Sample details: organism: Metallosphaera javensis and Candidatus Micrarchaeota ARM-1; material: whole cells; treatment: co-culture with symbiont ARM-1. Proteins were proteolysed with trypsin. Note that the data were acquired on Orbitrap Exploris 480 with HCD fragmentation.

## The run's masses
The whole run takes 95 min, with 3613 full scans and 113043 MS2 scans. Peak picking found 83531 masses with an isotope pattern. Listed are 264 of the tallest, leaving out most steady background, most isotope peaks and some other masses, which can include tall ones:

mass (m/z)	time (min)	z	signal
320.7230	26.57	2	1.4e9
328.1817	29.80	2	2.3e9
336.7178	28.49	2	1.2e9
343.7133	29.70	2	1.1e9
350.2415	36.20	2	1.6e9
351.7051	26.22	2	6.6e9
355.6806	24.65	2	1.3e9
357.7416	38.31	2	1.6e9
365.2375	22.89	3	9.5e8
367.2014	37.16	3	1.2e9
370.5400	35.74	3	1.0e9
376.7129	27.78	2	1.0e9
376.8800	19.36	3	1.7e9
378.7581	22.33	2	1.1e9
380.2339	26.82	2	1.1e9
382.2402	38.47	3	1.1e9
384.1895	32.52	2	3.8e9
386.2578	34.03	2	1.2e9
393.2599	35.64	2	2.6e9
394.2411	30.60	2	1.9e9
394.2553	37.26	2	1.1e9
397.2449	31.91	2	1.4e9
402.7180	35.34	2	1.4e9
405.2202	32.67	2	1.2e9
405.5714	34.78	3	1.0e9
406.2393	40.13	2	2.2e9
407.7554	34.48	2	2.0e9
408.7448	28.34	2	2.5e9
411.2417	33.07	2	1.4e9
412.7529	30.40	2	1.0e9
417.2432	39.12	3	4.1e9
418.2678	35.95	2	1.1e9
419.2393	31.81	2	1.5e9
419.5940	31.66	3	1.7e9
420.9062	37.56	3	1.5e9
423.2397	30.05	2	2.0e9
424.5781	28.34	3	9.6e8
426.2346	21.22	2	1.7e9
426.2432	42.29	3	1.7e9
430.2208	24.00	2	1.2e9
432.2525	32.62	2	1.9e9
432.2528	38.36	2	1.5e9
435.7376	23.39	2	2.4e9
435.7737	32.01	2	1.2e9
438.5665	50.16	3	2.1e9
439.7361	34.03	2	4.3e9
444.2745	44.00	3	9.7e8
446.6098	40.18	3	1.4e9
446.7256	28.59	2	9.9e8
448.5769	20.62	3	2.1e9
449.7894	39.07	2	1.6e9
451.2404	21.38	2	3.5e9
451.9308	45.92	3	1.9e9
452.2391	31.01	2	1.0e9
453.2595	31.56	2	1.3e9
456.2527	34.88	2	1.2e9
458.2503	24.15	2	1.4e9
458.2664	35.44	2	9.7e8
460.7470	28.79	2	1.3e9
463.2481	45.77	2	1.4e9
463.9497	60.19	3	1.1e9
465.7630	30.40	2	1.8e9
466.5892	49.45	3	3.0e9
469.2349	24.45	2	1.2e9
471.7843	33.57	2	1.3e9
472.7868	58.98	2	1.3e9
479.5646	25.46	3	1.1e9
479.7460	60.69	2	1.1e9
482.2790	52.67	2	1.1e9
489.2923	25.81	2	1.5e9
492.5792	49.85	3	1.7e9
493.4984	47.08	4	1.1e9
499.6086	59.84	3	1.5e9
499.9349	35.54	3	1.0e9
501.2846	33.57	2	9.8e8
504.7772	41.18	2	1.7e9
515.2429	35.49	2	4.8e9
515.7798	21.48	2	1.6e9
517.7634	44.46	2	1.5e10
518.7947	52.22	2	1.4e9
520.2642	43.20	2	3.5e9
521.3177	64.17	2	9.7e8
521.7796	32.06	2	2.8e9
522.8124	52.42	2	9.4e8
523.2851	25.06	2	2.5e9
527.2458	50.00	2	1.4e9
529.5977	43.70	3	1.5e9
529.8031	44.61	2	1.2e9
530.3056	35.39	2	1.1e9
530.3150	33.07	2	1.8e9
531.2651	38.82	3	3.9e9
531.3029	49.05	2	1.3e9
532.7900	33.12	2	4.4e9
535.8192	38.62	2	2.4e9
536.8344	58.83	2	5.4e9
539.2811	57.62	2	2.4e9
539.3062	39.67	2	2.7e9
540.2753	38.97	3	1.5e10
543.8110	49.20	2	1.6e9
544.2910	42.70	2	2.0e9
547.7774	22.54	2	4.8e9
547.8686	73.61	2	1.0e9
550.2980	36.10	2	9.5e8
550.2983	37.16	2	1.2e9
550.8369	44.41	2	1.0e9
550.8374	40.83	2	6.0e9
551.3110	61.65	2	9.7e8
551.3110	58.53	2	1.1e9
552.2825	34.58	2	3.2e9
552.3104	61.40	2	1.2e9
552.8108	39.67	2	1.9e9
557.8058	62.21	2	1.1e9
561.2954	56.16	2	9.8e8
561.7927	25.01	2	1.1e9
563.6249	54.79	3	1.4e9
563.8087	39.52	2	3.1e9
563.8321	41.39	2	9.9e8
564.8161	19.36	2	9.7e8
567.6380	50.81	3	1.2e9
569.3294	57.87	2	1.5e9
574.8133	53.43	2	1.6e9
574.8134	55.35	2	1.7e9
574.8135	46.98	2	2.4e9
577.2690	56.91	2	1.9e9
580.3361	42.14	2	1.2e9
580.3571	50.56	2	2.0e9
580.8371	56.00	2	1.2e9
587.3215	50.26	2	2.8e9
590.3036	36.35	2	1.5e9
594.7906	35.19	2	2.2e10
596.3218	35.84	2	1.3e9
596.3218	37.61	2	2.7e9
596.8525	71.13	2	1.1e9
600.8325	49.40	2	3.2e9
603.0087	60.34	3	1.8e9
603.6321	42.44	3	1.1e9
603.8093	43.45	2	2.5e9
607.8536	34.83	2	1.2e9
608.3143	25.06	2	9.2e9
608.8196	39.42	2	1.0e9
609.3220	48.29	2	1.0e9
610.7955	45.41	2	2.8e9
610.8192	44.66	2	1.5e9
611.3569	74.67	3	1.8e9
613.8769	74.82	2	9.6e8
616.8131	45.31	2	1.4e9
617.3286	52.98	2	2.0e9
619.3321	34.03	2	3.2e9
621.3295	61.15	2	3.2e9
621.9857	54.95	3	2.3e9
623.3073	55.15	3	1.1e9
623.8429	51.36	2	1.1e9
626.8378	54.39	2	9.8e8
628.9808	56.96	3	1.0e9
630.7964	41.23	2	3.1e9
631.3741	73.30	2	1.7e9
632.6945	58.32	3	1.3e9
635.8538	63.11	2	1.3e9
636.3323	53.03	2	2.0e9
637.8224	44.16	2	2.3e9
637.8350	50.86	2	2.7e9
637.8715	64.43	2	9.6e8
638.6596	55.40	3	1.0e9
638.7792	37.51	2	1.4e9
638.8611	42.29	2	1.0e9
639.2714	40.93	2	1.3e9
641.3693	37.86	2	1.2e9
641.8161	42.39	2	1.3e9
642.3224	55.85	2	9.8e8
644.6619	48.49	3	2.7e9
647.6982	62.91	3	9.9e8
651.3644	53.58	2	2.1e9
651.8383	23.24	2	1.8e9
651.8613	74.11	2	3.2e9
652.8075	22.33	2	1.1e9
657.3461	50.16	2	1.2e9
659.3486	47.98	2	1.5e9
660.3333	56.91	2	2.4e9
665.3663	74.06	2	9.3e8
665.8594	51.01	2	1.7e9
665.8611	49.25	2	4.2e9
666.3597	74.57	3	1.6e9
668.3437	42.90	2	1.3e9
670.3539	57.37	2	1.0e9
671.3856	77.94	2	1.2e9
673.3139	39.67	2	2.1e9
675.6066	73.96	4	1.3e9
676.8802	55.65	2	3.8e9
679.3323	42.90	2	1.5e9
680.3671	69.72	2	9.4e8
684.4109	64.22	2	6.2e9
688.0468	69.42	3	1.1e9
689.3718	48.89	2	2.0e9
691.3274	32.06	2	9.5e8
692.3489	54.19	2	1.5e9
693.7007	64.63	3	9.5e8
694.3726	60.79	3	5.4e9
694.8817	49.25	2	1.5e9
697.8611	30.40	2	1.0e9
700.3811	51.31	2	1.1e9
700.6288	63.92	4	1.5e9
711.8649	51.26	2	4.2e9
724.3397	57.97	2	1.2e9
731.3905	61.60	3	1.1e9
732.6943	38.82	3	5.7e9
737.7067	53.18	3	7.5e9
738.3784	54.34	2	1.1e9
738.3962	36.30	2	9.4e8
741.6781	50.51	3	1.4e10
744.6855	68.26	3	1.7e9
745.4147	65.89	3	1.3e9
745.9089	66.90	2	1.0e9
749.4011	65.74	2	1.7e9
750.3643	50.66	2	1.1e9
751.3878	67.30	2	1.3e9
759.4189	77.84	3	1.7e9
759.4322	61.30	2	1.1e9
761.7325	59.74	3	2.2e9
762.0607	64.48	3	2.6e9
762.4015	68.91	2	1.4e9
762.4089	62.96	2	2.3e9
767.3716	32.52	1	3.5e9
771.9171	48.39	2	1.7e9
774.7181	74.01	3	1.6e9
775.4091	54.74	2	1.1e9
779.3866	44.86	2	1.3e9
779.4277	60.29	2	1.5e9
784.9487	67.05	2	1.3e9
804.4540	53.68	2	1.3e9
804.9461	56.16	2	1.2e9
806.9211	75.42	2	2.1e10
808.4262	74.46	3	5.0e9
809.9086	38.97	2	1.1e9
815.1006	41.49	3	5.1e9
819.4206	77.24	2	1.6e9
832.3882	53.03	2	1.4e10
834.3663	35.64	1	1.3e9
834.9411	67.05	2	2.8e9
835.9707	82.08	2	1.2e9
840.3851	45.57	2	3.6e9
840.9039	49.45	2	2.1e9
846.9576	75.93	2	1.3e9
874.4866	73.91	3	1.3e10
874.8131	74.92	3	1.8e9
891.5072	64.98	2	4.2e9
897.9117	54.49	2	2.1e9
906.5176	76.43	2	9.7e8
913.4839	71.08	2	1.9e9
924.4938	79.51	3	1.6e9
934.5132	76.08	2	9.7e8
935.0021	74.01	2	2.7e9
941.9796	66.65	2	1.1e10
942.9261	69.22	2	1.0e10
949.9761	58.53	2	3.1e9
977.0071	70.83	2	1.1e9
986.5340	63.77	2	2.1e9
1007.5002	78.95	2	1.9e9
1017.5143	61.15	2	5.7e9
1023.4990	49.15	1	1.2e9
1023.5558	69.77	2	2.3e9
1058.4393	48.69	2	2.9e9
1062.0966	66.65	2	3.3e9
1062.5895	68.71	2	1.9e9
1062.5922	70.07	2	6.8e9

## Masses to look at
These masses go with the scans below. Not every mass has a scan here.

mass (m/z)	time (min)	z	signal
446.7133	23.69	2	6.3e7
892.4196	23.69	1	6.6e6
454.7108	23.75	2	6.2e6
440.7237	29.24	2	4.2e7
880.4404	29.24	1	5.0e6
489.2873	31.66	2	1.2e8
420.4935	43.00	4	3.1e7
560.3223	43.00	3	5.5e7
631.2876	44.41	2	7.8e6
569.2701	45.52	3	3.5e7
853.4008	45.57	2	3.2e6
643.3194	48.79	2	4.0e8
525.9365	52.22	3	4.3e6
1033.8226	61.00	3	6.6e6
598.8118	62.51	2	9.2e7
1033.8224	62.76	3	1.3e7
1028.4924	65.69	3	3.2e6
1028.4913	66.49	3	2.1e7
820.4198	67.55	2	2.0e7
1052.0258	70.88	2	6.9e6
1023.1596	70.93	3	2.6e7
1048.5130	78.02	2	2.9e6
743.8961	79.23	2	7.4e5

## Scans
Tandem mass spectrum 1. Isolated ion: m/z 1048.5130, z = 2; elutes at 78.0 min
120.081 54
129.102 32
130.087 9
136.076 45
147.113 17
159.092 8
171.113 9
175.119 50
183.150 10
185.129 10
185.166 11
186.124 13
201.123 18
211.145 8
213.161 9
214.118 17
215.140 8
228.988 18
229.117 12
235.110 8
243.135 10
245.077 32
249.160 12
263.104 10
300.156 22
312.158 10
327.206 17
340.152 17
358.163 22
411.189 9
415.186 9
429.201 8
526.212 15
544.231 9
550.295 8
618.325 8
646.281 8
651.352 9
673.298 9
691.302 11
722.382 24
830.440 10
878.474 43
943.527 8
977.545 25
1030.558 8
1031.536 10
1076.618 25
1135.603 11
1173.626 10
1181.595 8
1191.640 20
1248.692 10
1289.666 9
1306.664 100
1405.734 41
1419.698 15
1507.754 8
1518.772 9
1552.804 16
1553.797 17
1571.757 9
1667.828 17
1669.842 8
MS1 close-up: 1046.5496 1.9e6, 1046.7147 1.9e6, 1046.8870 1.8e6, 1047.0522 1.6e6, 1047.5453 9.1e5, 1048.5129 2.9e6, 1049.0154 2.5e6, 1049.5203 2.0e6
What each peak is: y(1) +R 175.119, y(4) +FLD 550.295, y(5) +T 651.352, y(6) +A 722.382, y(8) +GV 878.474, y(9) +V 977.545, y(10) +V 1076.618, y(11) +D 1191.640, y(12) +D 1306.664, y(13) +V 1405.734, y(14) +F 1552.804, y(15) +D 1667.828, b(2) +ED 245.077, b(3) +L 358.163, b(4) +A 429.201, b(5) +D 544.231, b(6) +F 691.302, y(11)-H2O 1173.626, b(3)-H2O 340.152, b(4)-H2O 411.189, b(5)-H2O 526.212, internal-VA 171.113, internal-LA 185.129, internal-DL-CO 201.123, internal-DL 229.117, internal-DF-CO 235.110, internal-DF 263.104, internal-DLA 300.156, internal-VGVA 327.206, internal-DLAD 415.186, F immonium 120.081, y(14) isotope 1553.797
Proposed sequence: EDLADFVDDVVGVATFLDR
Match probability: 99%

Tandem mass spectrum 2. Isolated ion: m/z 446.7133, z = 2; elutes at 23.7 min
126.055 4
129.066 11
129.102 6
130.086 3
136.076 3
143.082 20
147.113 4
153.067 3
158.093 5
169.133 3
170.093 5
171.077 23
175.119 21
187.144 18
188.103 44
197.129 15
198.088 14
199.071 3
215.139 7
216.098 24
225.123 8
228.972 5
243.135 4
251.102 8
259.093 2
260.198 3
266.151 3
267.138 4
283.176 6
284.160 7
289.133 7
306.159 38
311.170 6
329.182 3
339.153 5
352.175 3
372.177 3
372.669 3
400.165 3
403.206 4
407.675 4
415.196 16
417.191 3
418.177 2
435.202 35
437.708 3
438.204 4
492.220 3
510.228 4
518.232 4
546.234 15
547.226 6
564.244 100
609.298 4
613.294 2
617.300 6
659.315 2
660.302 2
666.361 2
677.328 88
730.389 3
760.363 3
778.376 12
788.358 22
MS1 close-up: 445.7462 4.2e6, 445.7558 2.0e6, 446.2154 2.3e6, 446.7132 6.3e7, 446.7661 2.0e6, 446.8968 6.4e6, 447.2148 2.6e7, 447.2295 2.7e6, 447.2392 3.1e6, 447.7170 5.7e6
What each peak is: y(1) +R 175.119, y(2) +M 306.159, y(3) +E 435.202, y(4) +E 564.244, y(5) +L 677.328, y(6) +T 778.376, b(2) +NT 216.098, b(3) +L 329.182, y(1)-NH3 158.093, y(2)-NH3 289.133, y(3)-H2O 417.191, y(3)-NH3 418.177, y(4)-H2O 546.234, y(5)-H2O 659.315, y(5)-NH3 660.302, y(6)-H2O 760.363, b(2)-H2O 198.088, b(2)-NH3 199.071, b(3)-H2O 311.170, a(2) 188.103, precursor-H2O++ 437.708, precursor-NH3++ 438.204, internal-TL-CO 187.144, internal-TL-H2O 197.129, internal-TL 215.139, internal-LE-H2O 225.123, internal-LE 243.135, internal-EE 259.093, internal-LEE 372.177
Proposed sequence: NTLEEMR
Match probability: 99%

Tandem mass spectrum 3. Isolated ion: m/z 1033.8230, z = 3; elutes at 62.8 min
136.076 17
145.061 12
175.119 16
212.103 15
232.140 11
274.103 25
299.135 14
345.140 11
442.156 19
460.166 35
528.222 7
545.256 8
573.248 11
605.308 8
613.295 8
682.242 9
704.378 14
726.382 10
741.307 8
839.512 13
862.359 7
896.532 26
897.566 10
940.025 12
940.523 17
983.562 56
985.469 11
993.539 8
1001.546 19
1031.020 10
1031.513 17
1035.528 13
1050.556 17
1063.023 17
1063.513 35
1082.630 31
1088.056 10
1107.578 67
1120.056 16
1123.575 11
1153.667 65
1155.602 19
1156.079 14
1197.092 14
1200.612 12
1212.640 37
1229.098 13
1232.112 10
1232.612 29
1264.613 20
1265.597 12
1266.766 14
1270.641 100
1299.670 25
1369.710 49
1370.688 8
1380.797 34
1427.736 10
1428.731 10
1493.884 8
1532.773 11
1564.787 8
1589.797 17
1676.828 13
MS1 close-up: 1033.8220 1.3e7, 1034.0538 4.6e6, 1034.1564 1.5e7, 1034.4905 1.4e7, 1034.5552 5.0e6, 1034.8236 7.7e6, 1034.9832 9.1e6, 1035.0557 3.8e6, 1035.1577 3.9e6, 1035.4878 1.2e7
What each peak is: y(1) +R 175.119, y(2) +G 232.140, y(5) +EMI 605.308, y(6) +V 704.378, y(9) +PTV 1001.546, y(11) +PN 1212.640, y(12) +S 1299.670, y(13) +Q 1427.736, y(14) +H 1564.787, b(2) +SG 145.061, b(3) +E 274.103, b(4) +A 345.140, b(5) +D 460.166, b(6) +I 573.248, b(9) +AM(ox)A 862.359, b(5)-H2O 442.156, a(6) 545.256, internal-SPN 299.135, y(13) isotope 1428.731
Proposed sequence: SGEADIAM(ox)AIGVEQM(ox)HQSPNPTVVEMIGR
Match probability: 99%

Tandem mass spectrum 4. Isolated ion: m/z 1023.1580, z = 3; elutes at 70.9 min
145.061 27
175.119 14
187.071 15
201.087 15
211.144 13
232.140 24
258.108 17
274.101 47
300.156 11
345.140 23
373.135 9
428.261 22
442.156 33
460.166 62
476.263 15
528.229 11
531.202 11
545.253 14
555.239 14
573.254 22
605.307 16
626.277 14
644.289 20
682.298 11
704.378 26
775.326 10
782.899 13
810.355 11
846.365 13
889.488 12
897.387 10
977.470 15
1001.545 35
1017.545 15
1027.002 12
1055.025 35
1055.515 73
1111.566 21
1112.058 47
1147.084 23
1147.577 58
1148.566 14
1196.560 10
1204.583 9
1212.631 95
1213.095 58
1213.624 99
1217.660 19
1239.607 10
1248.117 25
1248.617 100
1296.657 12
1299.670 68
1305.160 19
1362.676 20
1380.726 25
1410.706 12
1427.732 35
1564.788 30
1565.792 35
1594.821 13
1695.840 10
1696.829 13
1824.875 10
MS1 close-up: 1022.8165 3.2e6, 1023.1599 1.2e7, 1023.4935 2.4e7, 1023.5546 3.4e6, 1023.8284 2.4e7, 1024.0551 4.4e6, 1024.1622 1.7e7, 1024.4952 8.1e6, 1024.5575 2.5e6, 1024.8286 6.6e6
Relative to scan 3, this peptide measures about 31.99 Da lighter. Recurring here: that scan's y(2), y(5), y(6), y(9), y(11), y(12), y(13) and y(14).
What each peak is: y(1) +R 175.119, y(2) +G 232.140, y(4) +MI 476.263, y(5) +E 605.307, y(6) +V 704.378, y(9) +PTV 1001.545, y(11) +PN 1212.631, y(12) +S 1299.670, y(13) +Q 1427.732, y(14) +H 1564.788, y(14)++ 782.899, y(15) +M 1695.840, y(19)++ 1055.025, y(20)++ +I 1111.566, y(21)++ +A 1147.084, y(23)++ +AM 1248.117, b(2) +SG 145.061, b(3) +E 274.101, b(4) +A 345.140, b(5) +D 460.166, b(6) +I 573.254, b(7) +A 644.289, b(8) +M 775.326, b(9) +A 846.365, y(13)-NH3 1410.706, y(23)-NH3++ 1239.607, b(5)-H2O 442.156, b(6)-H2O 555.239, b(7)-H2O 626.277, a(6) 545.253, internal-GE 187.071, internal-EA 201.087, internal-EQ 258.108, internal-ADI 300.156, internal-GEAD 373.135, y(21)++ isotope 1147.577, y(11) isotope 1213.624, y(14) isotope 1565.792, y(15) isotope 1696.829
Proposed sequence: SGEADIAMAIGVEQMHQSPNPTVVEMIGR
Match probability: 99%

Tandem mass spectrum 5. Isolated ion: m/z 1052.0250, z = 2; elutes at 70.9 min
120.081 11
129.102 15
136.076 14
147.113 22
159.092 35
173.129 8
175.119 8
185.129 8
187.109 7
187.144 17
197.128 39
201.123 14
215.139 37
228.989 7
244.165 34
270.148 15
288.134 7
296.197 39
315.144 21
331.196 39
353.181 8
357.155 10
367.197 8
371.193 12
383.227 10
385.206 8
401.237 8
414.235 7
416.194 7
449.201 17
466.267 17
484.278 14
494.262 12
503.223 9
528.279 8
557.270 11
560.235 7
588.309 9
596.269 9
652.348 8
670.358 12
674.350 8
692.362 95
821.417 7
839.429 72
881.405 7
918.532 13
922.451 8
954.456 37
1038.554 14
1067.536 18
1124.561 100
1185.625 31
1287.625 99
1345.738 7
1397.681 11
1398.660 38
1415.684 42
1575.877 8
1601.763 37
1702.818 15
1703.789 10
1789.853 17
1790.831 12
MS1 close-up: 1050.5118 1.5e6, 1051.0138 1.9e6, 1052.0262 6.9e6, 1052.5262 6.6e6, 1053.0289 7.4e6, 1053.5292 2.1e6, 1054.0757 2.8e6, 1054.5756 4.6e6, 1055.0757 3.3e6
What each peak is: y(1) +K 147.113, y(2) +P 244.165, y(3) +S 331.196, y(4) +Y 494.262, y(6) +PT 692.362, y(7) +F 839.429, y(8) +D 954.456, y(9) +L 1067.536, y(10) +G 1124.561, y(11) +Y 1287.625, y(12) +Q 1415.684, y(13) +W 1601.763, y(14) +T 1702.818, y(15) +S 1789.853, b(2) +IT 215.139, b(4) +VS 401.237, y(1)-H2O 129.102, y(6)-H2O 674.350, y(7)-H2O 821.417, y(12)-H2O 1397.681, y(12)-NH3 1398.660, b(2)-H2O 197.128, b(3)-H2O 296.197, b(4)-H2O 383.227, b(5)-H2O 484.278, b(6)-H2O 670.358, a(2) 187.144, internal-TV-CO 173.129, internal-VS 187.109, internal-TV 201.123, internal-TW 288.134, internal-WQ 315.144, internal-TWQ 416.194, internal-YGLD 449.201, internal-STWQ 503.223, F immonium 120.081, Y immonium 136.076, W immonium 159.092
Proposed sequence: ITVSTWQYGLDFPTYSPK
Match probability: 99%

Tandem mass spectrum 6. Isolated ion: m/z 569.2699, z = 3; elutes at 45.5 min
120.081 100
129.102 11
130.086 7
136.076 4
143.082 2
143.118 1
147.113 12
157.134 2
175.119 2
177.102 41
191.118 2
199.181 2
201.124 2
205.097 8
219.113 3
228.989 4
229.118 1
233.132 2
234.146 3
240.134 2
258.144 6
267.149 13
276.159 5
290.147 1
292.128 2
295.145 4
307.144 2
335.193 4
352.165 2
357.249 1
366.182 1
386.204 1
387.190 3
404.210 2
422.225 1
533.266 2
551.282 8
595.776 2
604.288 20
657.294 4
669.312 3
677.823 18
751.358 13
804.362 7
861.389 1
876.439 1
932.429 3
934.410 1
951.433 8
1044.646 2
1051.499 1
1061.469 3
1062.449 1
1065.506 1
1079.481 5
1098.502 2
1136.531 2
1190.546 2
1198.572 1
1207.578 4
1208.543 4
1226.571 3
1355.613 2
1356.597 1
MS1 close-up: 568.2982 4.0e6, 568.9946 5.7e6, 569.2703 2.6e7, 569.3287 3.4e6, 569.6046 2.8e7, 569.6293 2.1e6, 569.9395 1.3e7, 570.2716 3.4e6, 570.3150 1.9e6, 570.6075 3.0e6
What each peak is: y(1) +K 147.113, y(2) +E 276.159, y(3) +Q 404.210, y(4) +F 551.282, y(8) 1065.506, y(9) +A 1136.531, y(10) +A 1207.578, y(10)++ 604.288, y(11)++ +F 677.823, y(12)++ +F 751.358, b(2) +GF 205.097, b(3) +F 352.165, y(1)-H2O 129.102, y(1)-NH3 130.086, y(2)-H2O 258.144, y(3)-H2O 386.204, y(3)-NH3 387.190, y(4)-H2O 533.266, y(10)-NH3 1190.546, y(10)-NH3++ 595.776, y(11)-NH3++ 669.312, a(2) 177.102, internal-AA 143.082, internal-FA-CO 191.118, internal-FA 219.113, internal-FF-CO 267.149, internal-FF 295.145, internal-FFA 366.182, F immonium 120.081
Proposed sequence: GFFFAANREDFQEK
Match probability: 99%

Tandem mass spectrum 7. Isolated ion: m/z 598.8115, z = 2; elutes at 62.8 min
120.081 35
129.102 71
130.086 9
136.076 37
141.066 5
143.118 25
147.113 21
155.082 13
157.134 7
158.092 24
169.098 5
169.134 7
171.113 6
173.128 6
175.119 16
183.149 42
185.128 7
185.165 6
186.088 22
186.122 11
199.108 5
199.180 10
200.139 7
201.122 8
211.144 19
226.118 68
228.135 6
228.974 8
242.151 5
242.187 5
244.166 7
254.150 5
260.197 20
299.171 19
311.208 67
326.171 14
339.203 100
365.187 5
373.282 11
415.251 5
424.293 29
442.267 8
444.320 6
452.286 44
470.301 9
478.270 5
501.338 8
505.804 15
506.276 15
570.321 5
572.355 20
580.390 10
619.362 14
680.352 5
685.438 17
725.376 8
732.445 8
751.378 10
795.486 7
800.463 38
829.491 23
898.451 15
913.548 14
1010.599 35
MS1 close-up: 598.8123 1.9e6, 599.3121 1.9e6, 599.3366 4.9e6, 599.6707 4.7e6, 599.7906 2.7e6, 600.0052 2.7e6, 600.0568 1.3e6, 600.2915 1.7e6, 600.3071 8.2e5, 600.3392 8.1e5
What each peak is: y(1) +K 147.113, y(3) +MS 365.187, y(4) +L 478.270, y(6) +AM 680.352, y(7) +A 751.378, y(8) +F 898.451, y(9)++ +I 506.276, b(2) +NA 186.088, b(3) +I 299.171, y(1)-H2O 129.102, y(1)-NH3 130.086, a(2) 158.092, F immonium 120.081
Proposed sequence: NAIFAAMLMSK
Match probability: 90%

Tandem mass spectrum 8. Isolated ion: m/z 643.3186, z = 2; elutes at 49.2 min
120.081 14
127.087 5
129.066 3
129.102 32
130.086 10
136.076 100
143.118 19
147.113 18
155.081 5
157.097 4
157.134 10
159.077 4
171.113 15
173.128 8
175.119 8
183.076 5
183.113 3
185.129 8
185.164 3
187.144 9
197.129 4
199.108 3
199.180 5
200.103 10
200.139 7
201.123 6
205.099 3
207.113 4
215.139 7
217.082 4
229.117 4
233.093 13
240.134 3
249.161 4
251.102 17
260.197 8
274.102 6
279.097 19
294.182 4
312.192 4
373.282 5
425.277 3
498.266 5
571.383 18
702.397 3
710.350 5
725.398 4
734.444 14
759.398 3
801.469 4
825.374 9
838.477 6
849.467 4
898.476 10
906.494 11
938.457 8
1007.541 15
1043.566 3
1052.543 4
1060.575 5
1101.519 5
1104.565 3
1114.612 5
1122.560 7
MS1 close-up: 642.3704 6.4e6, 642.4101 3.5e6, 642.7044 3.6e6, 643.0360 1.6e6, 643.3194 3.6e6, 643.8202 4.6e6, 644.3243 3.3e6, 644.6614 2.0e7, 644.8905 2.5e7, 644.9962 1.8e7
What each peak is: y(1) +K 147.113, y(2) +L 260.197, y(3) +L 373.282, y(5) +PT 571.383, y(6) +Y 734.444, y(7) +D 849.467, y(8) +G 906.494, y(9) +T 1007.541, y(10) +D 1122.560, b(2) +YD 279.097, y(1)-H2O 129.102, y(1)-NH3 130.086, y(10)-H2O 1104.565, a(2) 251.102, internal-TG 159.077, internal-PT-CO 171.113, internal-TL-CO 187.144, internal-TL-H2O 197.129, internal-PT 199.108, internal-TL 215.139, internal-DT 217.082, internal-DTG 274.102, internal-PTL-H2O 294.182, internal-PTL 312.192, internal-PTLL 425.277, Y immonium 136.076
Proposed sequence: YDTGDYPTLLK
Match probability: 99%

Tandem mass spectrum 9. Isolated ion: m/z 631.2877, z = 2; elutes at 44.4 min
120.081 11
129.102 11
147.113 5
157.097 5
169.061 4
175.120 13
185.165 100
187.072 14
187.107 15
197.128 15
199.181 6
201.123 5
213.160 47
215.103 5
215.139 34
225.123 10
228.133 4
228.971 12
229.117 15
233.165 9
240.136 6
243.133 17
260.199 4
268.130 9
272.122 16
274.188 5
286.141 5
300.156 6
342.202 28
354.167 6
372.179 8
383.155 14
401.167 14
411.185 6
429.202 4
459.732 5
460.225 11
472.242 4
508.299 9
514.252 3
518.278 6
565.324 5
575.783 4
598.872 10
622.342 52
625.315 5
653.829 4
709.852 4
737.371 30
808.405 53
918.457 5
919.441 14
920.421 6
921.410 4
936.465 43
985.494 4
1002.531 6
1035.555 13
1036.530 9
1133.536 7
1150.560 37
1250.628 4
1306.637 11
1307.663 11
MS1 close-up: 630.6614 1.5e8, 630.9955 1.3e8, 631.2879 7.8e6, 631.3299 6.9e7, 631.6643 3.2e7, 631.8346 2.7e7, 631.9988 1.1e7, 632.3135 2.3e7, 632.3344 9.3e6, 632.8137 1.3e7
What each peak is: no ion series assigned
Proposed sequence: no reliable match

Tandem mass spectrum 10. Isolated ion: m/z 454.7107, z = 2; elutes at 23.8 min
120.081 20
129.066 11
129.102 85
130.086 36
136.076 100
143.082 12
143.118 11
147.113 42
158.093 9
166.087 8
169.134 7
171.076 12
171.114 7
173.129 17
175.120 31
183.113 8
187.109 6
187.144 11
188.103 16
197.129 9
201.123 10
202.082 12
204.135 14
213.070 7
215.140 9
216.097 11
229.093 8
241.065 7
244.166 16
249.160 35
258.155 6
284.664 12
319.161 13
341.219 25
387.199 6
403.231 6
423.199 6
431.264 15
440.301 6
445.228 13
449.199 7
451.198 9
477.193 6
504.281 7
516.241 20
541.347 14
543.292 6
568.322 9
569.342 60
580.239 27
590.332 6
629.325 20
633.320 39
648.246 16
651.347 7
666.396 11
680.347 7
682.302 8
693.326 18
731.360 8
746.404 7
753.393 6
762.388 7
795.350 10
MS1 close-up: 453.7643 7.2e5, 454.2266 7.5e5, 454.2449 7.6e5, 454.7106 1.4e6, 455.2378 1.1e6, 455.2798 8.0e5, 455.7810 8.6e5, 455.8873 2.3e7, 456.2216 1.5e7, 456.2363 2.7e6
Compared with scan 2, the neutral mass is about 15.99 Da heavier. Shared peaks include scan 2's b(2) and y(1). Moved by the same mass: that scan's y(3) to 451.198, y(4) to 580.239, y(5) to 693.326.
What each peak is: y(1) +R 175.120, y(3) +EM(ox) 451.198, y(4) +E 580.239, y(5) +L 693.326, b(2) +NT 216.097, y(1)-NH3 158.093, y(2)-CH4SO 258.155, y(3)-CH4SO 387.199, y(4)-CH4SO 516.241, y(5)-CH4SO 629.325, a(2) 188.103
Proposed sequence: NTLEEM(ox)R
Match probability: 90%
Probably mixed in: RLGIEPPK/2 at m/z 455.28, with y(1) 147.113, y(2) 244.166, y(3) 341.219, b(4) 440.301, b(5) 569.342, b(6) 666.396

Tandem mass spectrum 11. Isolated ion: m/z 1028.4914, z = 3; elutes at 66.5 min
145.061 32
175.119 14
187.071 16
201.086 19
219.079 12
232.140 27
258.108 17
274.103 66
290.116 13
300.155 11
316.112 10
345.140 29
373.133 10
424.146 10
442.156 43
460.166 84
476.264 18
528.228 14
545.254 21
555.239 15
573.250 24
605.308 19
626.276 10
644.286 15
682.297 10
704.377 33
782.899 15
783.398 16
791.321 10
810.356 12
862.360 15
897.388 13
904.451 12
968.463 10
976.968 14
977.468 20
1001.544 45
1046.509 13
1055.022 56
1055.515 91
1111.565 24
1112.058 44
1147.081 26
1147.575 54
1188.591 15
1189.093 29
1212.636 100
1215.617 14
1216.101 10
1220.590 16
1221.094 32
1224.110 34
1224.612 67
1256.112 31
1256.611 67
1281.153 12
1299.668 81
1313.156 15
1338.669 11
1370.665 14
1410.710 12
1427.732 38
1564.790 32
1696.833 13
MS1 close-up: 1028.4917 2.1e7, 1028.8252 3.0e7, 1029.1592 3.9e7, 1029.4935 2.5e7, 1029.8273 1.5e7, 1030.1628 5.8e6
Relative to scan 3, the neutral mass is about 15.99 Da lighter. Recurring here: that scan's y(2), y(5), y(6), y(9), y(11), y(12), y(13) and y(14).
What each peak is: y(1) +R 175.119, y(2) +G 232.140, y(4) +MI 476.264, y(5) +E 605.308, y(6) +V 704.377, y(9) +PTV 1001.544, y(11) +PN 1212.636, y(12) +S 1299.668, y(13) +Q 1427.732, y(14) +H 1564.790, y(14)++ 782.899, y(17)++ +EQM 976.968, y(19)++ +GV 1055.022, y(20)++ +I 1111.565, y(21)++ +A 1147.081, y(22)++ +M(ox) 1220.590, y(23)++ +A 1256.112, b(2) +SG 145.061, b(3) +E 274.103, b(4) +A 345.140, b(5) +D 460.166, b(6) +I 573.250, b(7) +A 644.286, b(8) +M(ox) 791.321, b(9) +A 862.360, y(13)-NH3 1410.710, y(17)-NH3++ 968.463, y(19)-NH3++ 1046.509, y(22)-CH4SO++ 1188.591, y(23)-CH4SO++ 1224.110, b(5)-H2O 442.156, b(6)-H2O 555.239, b(7)-H2O 626.276, a(6) 545.254, internal-GE 187.071, internal-EA 201.086, internal-AM(ox) 219.079, internal-EQ 258.108, internal-AM(ox)A 290.116, internal-ADI 300.155, internal-EAD 316.112, internal-GEAD 373.133, y(14)++ isotope 783.398, y(17)++ isotope 977.468, y(20)++ isotope 1112.058, y(21)++ isotope 1147.575, y(22)-CH4SO++ isotope 1189.093, y(22)++ isotope 1221.094, y(23)-CH4SO++ isotope 1224.612, y(23)++ isotope 1256.611
Proposed sequence: SGEADIAM(ox)AIGVEQMHQSPNPTVVEMIGR
Match probability: 99%

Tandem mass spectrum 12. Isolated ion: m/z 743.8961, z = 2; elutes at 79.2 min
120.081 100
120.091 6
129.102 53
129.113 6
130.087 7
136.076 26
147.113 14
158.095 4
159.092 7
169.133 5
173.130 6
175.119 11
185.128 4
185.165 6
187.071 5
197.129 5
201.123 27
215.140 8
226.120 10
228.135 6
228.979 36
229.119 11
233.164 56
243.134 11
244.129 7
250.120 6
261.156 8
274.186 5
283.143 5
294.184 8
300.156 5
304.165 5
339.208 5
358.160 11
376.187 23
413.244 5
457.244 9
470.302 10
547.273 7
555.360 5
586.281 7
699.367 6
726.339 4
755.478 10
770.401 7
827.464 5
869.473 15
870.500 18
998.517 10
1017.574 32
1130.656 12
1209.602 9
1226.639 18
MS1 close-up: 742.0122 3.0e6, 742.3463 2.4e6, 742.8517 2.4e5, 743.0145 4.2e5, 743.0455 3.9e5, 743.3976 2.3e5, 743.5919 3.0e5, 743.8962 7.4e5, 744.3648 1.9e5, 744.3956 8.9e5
What each peak is: y(1) +K 147.113, y(2) +F 294.184, y(3) +Y 457.244, y(4) +E 586.281, y(5) +L 699.367, y(7) +GL 869.473, y(8) +E 998.517, y(10) +DL 1226.639, b(2) +FI 261.156, b(3) +D 376.187, y(1)-H2O 129.102, y(1)-NH3 130.087, y(10)-NH3 1209.602, b(7)-H2O 770.401, a(2) 233.164, internal-EG 187.071, internal-ID-CO 201.123, internal-LE-CO 215.140, internal-ID 229.119, internal-LE 243.134, internal-LEG 300.156, internal-DLE 358.160, F immonium 120.081, Y immonium 136.076
Proposed sequence: FIDLEGLLEYFK
Match probability: 99%

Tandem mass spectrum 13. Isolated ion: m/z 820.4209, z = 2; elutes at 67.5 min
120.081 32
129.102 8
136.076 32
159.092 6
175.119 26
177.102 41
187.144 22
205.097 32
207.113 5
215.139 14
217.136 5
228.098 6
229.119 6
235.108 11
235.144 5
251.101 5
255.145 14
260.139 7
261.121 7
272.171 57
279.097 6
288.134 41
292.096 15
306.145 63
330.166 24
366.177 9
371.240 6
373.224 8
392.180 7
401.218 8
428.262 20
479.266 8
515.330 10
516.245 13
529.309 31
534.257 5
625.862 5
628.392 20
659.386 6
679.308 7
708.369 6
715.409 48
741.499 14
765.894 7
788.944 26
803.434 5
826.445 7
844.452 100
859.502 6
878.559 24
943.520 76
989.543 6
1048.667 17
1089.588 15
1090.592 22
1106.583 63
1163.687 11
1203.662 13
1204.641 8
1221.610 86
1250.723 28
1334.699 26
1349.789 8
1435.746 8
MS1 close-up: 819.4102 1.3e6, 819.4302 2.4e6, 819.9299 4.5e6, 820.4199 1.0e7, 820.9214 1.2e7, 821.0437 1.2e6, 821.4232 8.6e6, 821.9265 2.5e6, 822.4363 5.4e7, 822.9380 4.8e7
What each peak is: no ion series assigned
Proposed sequence: no confident match

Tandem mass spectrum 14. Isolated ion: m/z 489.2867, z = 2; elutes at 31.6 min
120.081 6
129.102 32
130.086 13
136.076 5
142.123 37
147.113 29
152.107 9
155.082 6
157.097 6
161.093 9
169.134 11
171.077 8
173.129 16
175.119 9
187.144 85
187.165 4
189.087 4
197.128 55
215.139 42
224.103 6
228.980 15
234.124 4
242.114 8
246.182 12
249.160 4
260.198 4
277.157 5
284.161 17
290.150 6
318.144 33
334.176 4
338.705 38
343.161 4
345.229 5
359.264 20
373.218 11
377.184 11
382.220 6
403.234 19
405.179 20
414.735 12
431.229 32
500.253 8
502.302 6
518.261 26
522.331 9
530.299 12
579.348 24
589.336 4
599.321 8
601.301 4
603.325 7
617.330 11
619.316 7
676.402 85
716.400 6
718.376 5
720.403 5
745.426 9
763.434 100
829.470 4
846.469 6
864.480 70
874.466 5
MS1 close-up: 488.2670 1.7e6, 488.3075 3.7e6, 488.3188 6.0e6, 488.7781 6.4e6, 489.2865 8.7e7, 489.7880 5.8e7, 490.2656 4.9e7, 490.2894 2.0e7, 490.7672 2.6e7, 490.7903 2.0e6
What each peak is: y(1) +K 147.113, y(2) +V 246.182, y(3) +I 359.264, y(4) +Y 522.331, y(5) +G 579.348, y(6) +P 676.402, y(6)++ 338.705, y(7) +S 763.434, y(7)++ 382.220, y(8) +T 864.480, b(2) +IT 215.139, b(6) 619.316, y(1)-H2O 129.102, y(1)-NH3 130.086, y(7)-H2O 745.426, y(7)-H2O++ 373.218, y(8)-H2O 846.469, b(2)-H2O 197.128, b(3)-H2O 284.161, b(6)-H2O 601.301, a(2) 187.144, internal-PG 155.082, internal-TS-CO 161.093, internal-TS-H2O 171.077, internal-TS 189.087, internal-SPG-H2O 224.103, internal-SPG 242.114, internal-YI-CO 249.160, internal-YI 277.157, internal-PGY 318.144, internal-GYI 334.176, internal-TSPG 343.161, internal-SPGY 405.179, internal-PGYI 431.229, internal-PGYIV 530.299, Y immonium 136.076
Proposed sequence: ITSPGYIVK
Match probability: 99%

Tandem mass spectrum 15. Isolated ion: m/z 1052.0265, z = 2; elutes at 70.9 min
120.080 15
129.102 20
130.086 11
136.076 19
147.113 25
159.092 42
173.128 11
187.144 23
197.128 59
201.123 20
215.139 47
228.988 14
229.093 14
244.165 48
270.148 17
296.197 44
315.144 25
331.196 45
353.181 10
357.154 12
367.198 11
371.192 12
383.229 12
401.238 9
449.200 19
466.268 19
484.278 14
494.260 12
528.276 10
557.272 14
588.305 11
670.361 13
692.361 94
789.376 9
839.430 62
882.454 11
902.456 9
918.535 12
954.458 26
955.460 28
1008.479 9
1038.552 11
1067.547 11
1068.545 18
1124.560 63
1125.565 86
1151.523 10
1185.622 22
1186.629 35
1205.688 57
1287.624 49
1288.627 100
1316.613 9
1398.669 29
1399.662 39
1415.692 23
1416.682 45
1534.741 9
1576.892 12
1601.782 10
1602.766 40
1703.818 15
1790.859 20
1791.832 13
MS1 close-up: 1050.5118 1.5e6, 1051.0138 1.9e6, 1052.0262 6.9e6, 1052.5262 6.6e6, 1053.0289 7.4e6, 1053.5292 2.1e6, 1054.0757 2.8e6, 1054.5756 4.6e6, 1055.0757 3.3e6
Same precursor as scan 5 and at about the same time. Recurring here: that scan's y(4), y(6), y(7), y(8), y(9), y(10), y(11) and y(12).
What each peak is: y(1) +K 147.113, y(2) +P 244.165, y(3) +S 331.196, y(4) +Y 494.260, y(6) +PT 692.361, y(7) +F 839.430, y(8) +D 954.458, y(9) +L 1067.547, y(10) +G 1124.560, y(11) +Y 1287.624, y(12) +Q 1415.692, b(2) +IT 215.139, b(4) +VS 401.238, y(1)-H2O 129.102, y(1)-NH3 130.086, y(12)-NH3 1398.669, b(2)-H2O 197.128, b(3)-H2O 296.197, b(4)-H2O 383.229, b(5)-H2O 484.278, b(6)-H2O 670.361, a(2) 187.144, internal-TV-CO 173.128, internal-TV 201.123, internal-WQ 315.144, internal-YGLD 449.200, F immonium 120.080, Y immonium 136.076, W immonium 159.092, y(8) isotope 955.460, y(10) isotope 1125.565, y(12)-NH3 isotope 1399.662
Proposed sequence: ITVSTWQYGLDFPTYSPK
Match probability: 99%

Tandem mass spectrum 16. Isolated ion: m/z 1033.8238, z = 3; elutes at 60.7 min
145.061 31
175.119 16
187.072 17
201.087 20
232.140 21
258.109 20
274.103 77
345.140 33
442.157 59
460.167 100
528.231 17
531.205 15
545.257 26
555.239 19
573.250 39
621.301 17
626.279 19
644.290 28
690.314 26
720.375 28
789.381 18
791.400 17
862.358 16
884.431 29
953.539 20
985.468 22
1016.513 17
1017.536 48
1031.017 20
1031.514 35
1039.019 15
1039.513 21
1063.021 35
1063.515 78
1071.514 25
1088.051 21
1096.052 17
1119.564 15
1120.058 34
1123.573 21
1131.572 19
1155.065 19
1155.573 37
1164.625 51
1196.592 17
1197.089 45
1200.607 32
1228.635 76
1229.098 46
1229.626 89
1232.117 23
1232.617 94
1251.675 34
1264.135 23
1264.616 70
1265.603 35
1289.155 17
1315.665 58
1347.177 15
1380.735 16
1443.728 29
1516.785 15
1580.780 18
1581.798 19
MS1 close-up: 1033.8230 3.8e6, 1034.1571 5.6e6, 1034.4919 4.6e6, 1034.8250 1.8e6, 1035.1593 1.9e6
The same precursor as scan 3, but 2 min earlier. A modification may sit on another residue here, which would move the fragments between the two sites. The peaks in common include that scan's b(2), b(3), b(4), b(5), b(6), b(9), y(1) and y(2).
What each peak is: y(1) +R 175.119, y(2) +G 232.140, y(5) +EM(ox)I 621.301, y(6) +V 720.375, y(9) +PTV 1017.536, y(10) +N 1131.572, y(11) +P 1228.635, y(12) +S 1315.665, y(13) +Q 1443.728, y(14) +H 1580.780, y(19)++ 1063.021, y(20)++ +I 1119.564, y(21)++ +A 1155.065, b(2) +SG 145.061, b(3) +E 274.103, b(4) +A 345.140, b(5) +D 460.167, b(6) +I 573.250, b(7) +A 644.290, b(9) +M(ox)A 862.358, y(9)-CH4SO 953.539, y(12)-CH4SO 1251.675, y(14)-CH4SO 1516.785, y(19)-CH4SO++ 1031.017, b(5)-H2O 442.157, b(6)-H2O 555.239, b(7)-H2O 626.279, a(6) 545.257, internal-GE 187.072, internal-EA 201.087, internal-EQ 258.109, y(19)-CH4SO++ isotope 1031.514, y(19)++ isotope 1063.515, y(20)++ isotope 1120.058, y(21)++ isotope 1155.573
Proposed sequence: SGEADIAM(ox)AIGVEQMHQSPNPTVVEM(ox)IGR
Match probability: 99%

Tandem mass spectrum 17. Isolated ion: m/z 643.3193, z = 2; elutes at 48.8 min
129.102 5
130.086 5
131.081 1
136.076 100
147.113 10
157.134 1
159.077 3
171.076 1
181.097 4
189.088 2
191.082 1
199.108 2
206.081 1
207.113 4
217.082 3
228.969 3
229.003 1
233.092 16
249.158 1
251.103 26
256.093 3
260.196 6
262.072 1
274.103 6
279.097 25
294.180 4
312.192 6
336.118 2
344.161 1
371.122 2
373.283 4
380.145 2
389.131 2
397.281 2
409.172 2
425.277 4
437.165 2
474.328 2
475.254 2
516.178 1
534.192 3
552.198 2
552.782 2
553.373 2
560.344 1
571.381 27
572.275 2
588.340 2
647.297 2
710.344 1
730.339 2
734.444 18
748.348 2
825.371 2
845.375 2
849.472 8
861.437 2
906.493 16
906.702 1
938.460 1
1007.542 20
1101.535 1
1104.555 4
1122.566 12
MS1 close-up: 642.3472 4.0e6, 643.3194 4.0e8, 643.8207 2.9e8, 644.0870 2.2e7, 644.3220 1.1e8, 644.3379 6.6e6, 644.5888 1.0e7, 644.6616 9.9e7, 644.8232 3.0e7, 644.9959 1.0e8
Same precursor as scan 8 and at about the same time. Shared peaks include scan 8's y(2), y(3), y(5), y(6), y(7), y(8), y(9) and y(10).
What each peak is: y(1) +K 147.113, y(2) +L 260.196, y(3) +L 373.283, y(4) +T 474.328, y(5) +P 571.381, y(6) +Y 734.444, y(7) +D 849.472, y(8) +G 906.493, y(9) +T 1007.542, y(10) +D 1122.566, b(2) +YD 279.097, b(3) +T 380.145, b(4) +G 437.165, b(5) +D 552.198, y(1)-H2O 129.102, y(1)-NH3 130.086, y(5)-H2O 553.373, y(10)-H2O 1104.555, y(10)-H2O++ 552.782, a(2) 251.103, a(4) 409.172, internal-TG-CO 131.081, internal-TG 159.077, internal-PT-H2O 181.097, internal-DT-CO 189.088, internal-PT 199.108, internal-DT 217.082, internal-DTG-H2O 256.093, internal-DTG 274.103, internal-PTL-H2O 294.180, internal-PTL 312.192, internal-GDY 336.118, internal-DTGD 389.131, internal-PTLL 425.277, internal-YPTL 475.254, Y immonium 136.076
Proposed sequence: YDTGDYPTLLK
Match probability: 99%

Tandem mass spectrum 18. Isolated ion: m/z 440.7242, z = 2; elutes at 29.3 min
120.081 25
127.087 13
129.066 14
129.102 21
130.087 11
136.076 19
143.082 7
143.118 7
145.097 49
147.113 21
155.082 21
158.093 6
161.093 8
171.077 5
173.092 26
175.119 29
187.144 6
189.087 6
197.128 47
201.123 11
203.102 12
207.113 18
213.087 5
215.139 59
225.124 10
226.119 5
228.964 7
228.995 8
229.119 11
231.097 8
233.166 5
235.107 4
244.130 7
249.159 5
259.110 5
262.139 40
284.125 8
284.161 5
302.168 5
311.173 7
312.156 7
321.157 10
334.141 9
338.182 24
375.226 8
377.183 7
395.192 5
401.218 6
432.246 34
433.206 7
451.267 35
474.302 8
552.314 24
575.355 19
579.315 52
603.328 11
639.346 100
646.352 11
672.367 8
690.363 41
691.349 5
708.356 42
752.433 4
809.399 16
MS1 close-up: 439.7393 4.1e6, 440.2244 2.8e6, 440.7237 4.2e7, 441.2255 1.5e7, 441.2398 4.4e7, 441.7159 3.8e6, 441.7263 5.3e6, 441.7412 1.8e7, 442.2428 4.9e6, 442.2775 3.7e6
What each peak is: y(1) +K 147.113, y(2) +D 262.139, y(3) +L 375.226, y(4) +G 432.246, y(5) +F 579.315, y(6) +E 708.356, y(7) +T 809.399, b(2) +AT 173.092, y(1)-H2O 129.102, y(1)-NH3 130.087, y(2)-H2O 244.130, b(2)-H2O 155.082, b(3)-H2O 284.125, a(2) 145.097, internal-EFG 334.141, internal-FGLD 433.206, F immonium 120.081
Proposed sequence: ATEFGLDK
Match probability: 99%

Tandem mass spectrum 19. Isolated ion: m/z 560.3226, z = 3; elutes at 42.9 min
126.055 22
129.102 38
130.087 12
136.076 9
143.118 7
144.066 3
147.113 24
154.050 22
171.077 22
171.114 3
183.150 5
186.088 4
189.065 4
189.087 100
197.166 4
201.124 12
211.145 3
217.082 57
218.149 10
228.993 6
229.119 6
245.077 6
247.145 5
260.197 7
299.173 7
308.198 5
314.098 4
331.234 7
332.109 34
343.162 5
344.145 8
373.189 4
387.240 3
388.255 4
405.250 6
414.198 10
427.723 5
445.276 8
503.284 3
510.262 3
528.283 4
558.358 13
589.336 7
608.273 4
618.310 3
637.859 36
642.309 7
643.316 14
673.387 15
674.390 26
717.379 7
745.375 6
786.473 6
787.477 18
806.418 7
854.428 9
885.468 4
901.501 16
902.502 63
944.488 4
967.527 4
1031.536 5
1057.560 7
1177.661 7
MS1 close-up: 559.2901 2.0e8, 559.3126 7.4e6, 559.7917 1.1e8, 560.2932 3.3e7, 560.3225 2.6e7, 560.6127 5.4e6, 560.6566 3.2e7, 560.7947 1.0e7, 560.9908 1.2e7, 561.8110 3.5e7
What each peak is: no ion series assigned
Proposed sequence: not identified

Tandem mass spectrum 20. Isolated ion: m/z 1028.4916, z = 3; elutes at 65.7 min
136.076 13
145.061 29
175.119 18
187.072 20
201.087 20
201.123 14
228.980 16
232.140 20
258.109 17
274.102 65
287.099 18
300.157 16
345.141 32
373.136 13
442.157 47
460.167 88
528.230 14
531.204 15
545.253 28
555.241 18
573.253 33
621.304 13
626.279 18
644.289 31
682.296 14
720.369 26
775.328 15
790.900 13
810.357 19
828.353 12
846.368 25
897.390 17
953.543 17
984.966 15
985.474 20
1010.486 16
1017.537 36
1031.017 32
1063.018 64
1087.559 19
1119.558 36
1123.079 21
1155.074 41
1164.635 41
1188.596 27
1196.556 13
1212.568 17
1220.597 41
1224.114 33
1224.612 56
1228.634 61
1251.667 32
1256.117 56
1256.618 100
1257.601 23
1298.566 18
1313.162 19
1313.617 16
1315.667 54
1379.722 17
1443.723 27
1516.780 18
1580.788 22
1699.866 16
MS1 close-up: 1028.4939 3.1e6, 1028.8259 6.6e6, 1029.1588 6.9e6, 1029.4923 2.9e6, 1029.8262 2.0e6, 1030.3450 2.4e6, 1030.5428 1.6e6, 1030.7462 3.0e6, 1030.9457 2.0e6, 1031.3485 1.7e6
The same precursor as scan 11. A modification may sit on another residue here, which would move the fragments between the two sites. The peaks in common include scan 11's b(4), b(5), b(6), b(7), y(1), y(2), y(22)++ and y(23)++.
What each peak is: y(1) +R 175.119, y(2) +G 232.140, y(5) +EM(ox)I 621.304, y(6) +V 720.369, y(9) +PTV 1017.537, y(11) +PN 1228.634, y(12) +S 1315.667, y(13) +Q 1443.723, y(14) +H 1580.788, y(14)++ 790.900, y(17)++ +EQM 984.966, y(19)++ +GV 1063.018, y(20)++ +I 1119.558, y(21)++ +A 1155.074, y(22)++ +M 1220.597, y(23)++ +A 1256.117, b(2) +SG 145.061, b(3) +E 274.102, b(4) +A 345.141, b(5) +D 460.167, b(6) +I 573.253, b(7) +A 644.289, b(8) +M 775.328, b(9) +A 846.368, y(9)-CH4SO 953.543, y(11)-CH4SO 1164.635, y(12)-CH4SO 1251.667, y(13)-CH4SO 1379.722, y(14)-CH4SO 1516.780, y(19)-CH4SO++ 1031.017, y(20)-CH4SO++ 1087.559, y(21)-CH4SO++ 1123.079, y(22)-CH4SO++ 1188.596, y(23)-CH4SO++ 1224.114, b(5)-H2O 442.157, b(6)-H2O 555.241, b(7)-H2O 626.279, b(9)-H2O 828.353, a(6) 545.253, internal-GE 187.072, internal-EA 201.087, internal-TV 201.123, internal-EQ 258.109, internal-ADI 300.157, internal-GEAD 373.136, y(17)++ isotope 985.474, y(23)-CH4SO++ isotope 1224.612, y(23)++ isotope 1256.618
Proposed sequence: SGEADIAMAIGVEQMHQSPNPTVVEM(ox)IGR
Match probability: 99%

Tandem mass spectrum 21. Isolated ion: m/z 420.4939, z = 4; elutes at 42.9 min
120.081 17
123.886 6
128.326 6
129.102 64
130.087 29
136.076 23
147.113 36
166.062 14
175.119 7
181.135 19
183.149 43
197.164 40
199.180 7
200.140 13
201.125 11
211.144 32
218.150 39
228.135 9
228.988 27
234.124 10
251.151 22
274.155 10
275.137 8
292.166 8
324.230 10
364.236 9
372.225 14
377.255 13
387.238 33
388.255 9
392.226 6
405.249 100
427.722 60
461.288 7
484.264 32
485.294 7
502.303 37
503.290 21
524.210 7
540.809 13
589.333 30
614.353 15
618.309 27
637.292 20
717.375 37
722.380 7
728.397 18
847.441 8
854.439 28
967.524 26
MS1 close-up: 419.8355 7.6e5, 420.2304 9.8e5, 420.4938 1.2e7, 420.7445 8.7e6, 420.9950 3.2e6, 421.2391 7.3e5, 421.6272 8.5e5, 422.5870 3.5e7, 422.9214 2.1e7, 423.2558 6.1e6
What each peak is: no ion series assigned
Proposed sequence: not identified

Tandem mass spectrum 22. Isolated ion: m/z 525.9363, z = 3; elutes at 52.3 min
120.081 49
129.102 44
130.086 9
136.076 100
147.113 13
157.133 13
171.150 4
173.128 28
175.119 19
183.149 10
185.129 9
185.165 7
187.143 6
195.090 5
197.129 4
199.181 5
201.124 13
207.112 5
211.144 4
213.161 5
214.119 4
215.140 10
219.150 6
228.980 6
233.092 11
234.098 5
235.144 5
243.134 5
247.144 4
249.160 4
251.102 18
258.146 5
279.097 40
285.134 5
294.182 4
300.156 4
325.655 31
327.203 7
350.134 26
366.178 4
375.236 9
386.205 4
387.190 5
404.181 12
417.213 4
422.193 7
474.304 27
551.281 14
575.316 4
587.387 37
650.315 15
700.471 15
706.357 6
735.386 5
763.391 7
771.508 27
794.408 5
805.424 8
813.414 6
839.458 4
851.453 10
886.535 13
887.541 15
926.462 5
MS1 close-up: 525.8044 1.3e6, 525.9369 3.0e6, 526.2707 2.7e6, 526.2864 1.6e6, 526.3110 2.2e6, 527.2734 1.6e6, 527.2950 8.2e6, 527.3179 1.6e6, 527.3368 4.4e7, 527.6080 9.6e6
What each peak is: y(1) +K 147.113, y(4) +FQE 551.281, y(6) +YV 813.414, b(2) +HF 285.134, b(3) +H 422.193, b(5) +LD 650.315, b(5)++ 325.655, b(6) +L 763.391, b(7) +Y 926.462, y(1)-H2O 129.102, y(1)-NH3 130.086, y(2)-H2O 258.146, y(3)-H2O 386.205, y(3)-NH3 387.190, b(3)-H2O 404.181, internal-HLD 366.178, F immonium 120.081, Y immonium 136.076
Proposed sequence: HFHLDLYVFQEK
Match probability: 99%

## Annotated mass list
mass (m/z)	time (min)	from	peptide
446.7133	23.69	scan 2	NTLEEMR
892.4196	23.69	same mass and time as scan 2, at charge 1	NTLEEMR
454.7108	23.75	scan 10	NTLEEM(ox)R
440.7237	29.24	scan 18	ATEFGLDK
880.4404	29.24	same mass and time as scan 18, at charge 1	ATEFGLDK
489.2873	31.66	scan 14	ITSPGYIVK
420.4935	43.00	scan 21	unknown
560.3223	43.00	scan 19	unknown
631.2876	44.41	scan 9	unknown
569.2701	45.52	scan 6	GFFFAANREDFQEK
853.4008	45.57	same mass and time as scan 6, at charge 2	GFFFAANREDFQEK
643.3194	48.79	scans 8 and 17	YDTGDYPTLLK
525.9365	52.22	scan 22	HFHLDLYVFQEK
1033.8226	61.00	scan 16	SGEADIAM(ox)AIGVEQMHQSPNPTVVEM(ox)IGR
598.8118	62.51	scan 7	NAIFAAMLMSK
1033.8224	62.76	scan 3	SGEADIAM(ox)AIGVEQM(ox)HQSPNPTVVEMIGR
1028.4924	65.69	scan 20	SGEADIAMAIGVEQMHQSPNPTVVEM(ox)IGR
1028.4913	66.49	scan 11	SGEADIAM(ox)AIGVEQMHQSPNPTVVEMIGR
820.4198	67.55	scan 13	unknown
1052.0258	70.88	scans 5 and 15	ITVSTWQYGLDFPTYSPK
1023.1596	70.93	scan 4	SGEADIAMAIGVEQMHQSPNPTVVEMIGR
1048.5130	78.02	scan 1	EDLADFVDDVVGVATFLDR
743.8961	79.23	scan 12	FIDLEGLLEYFK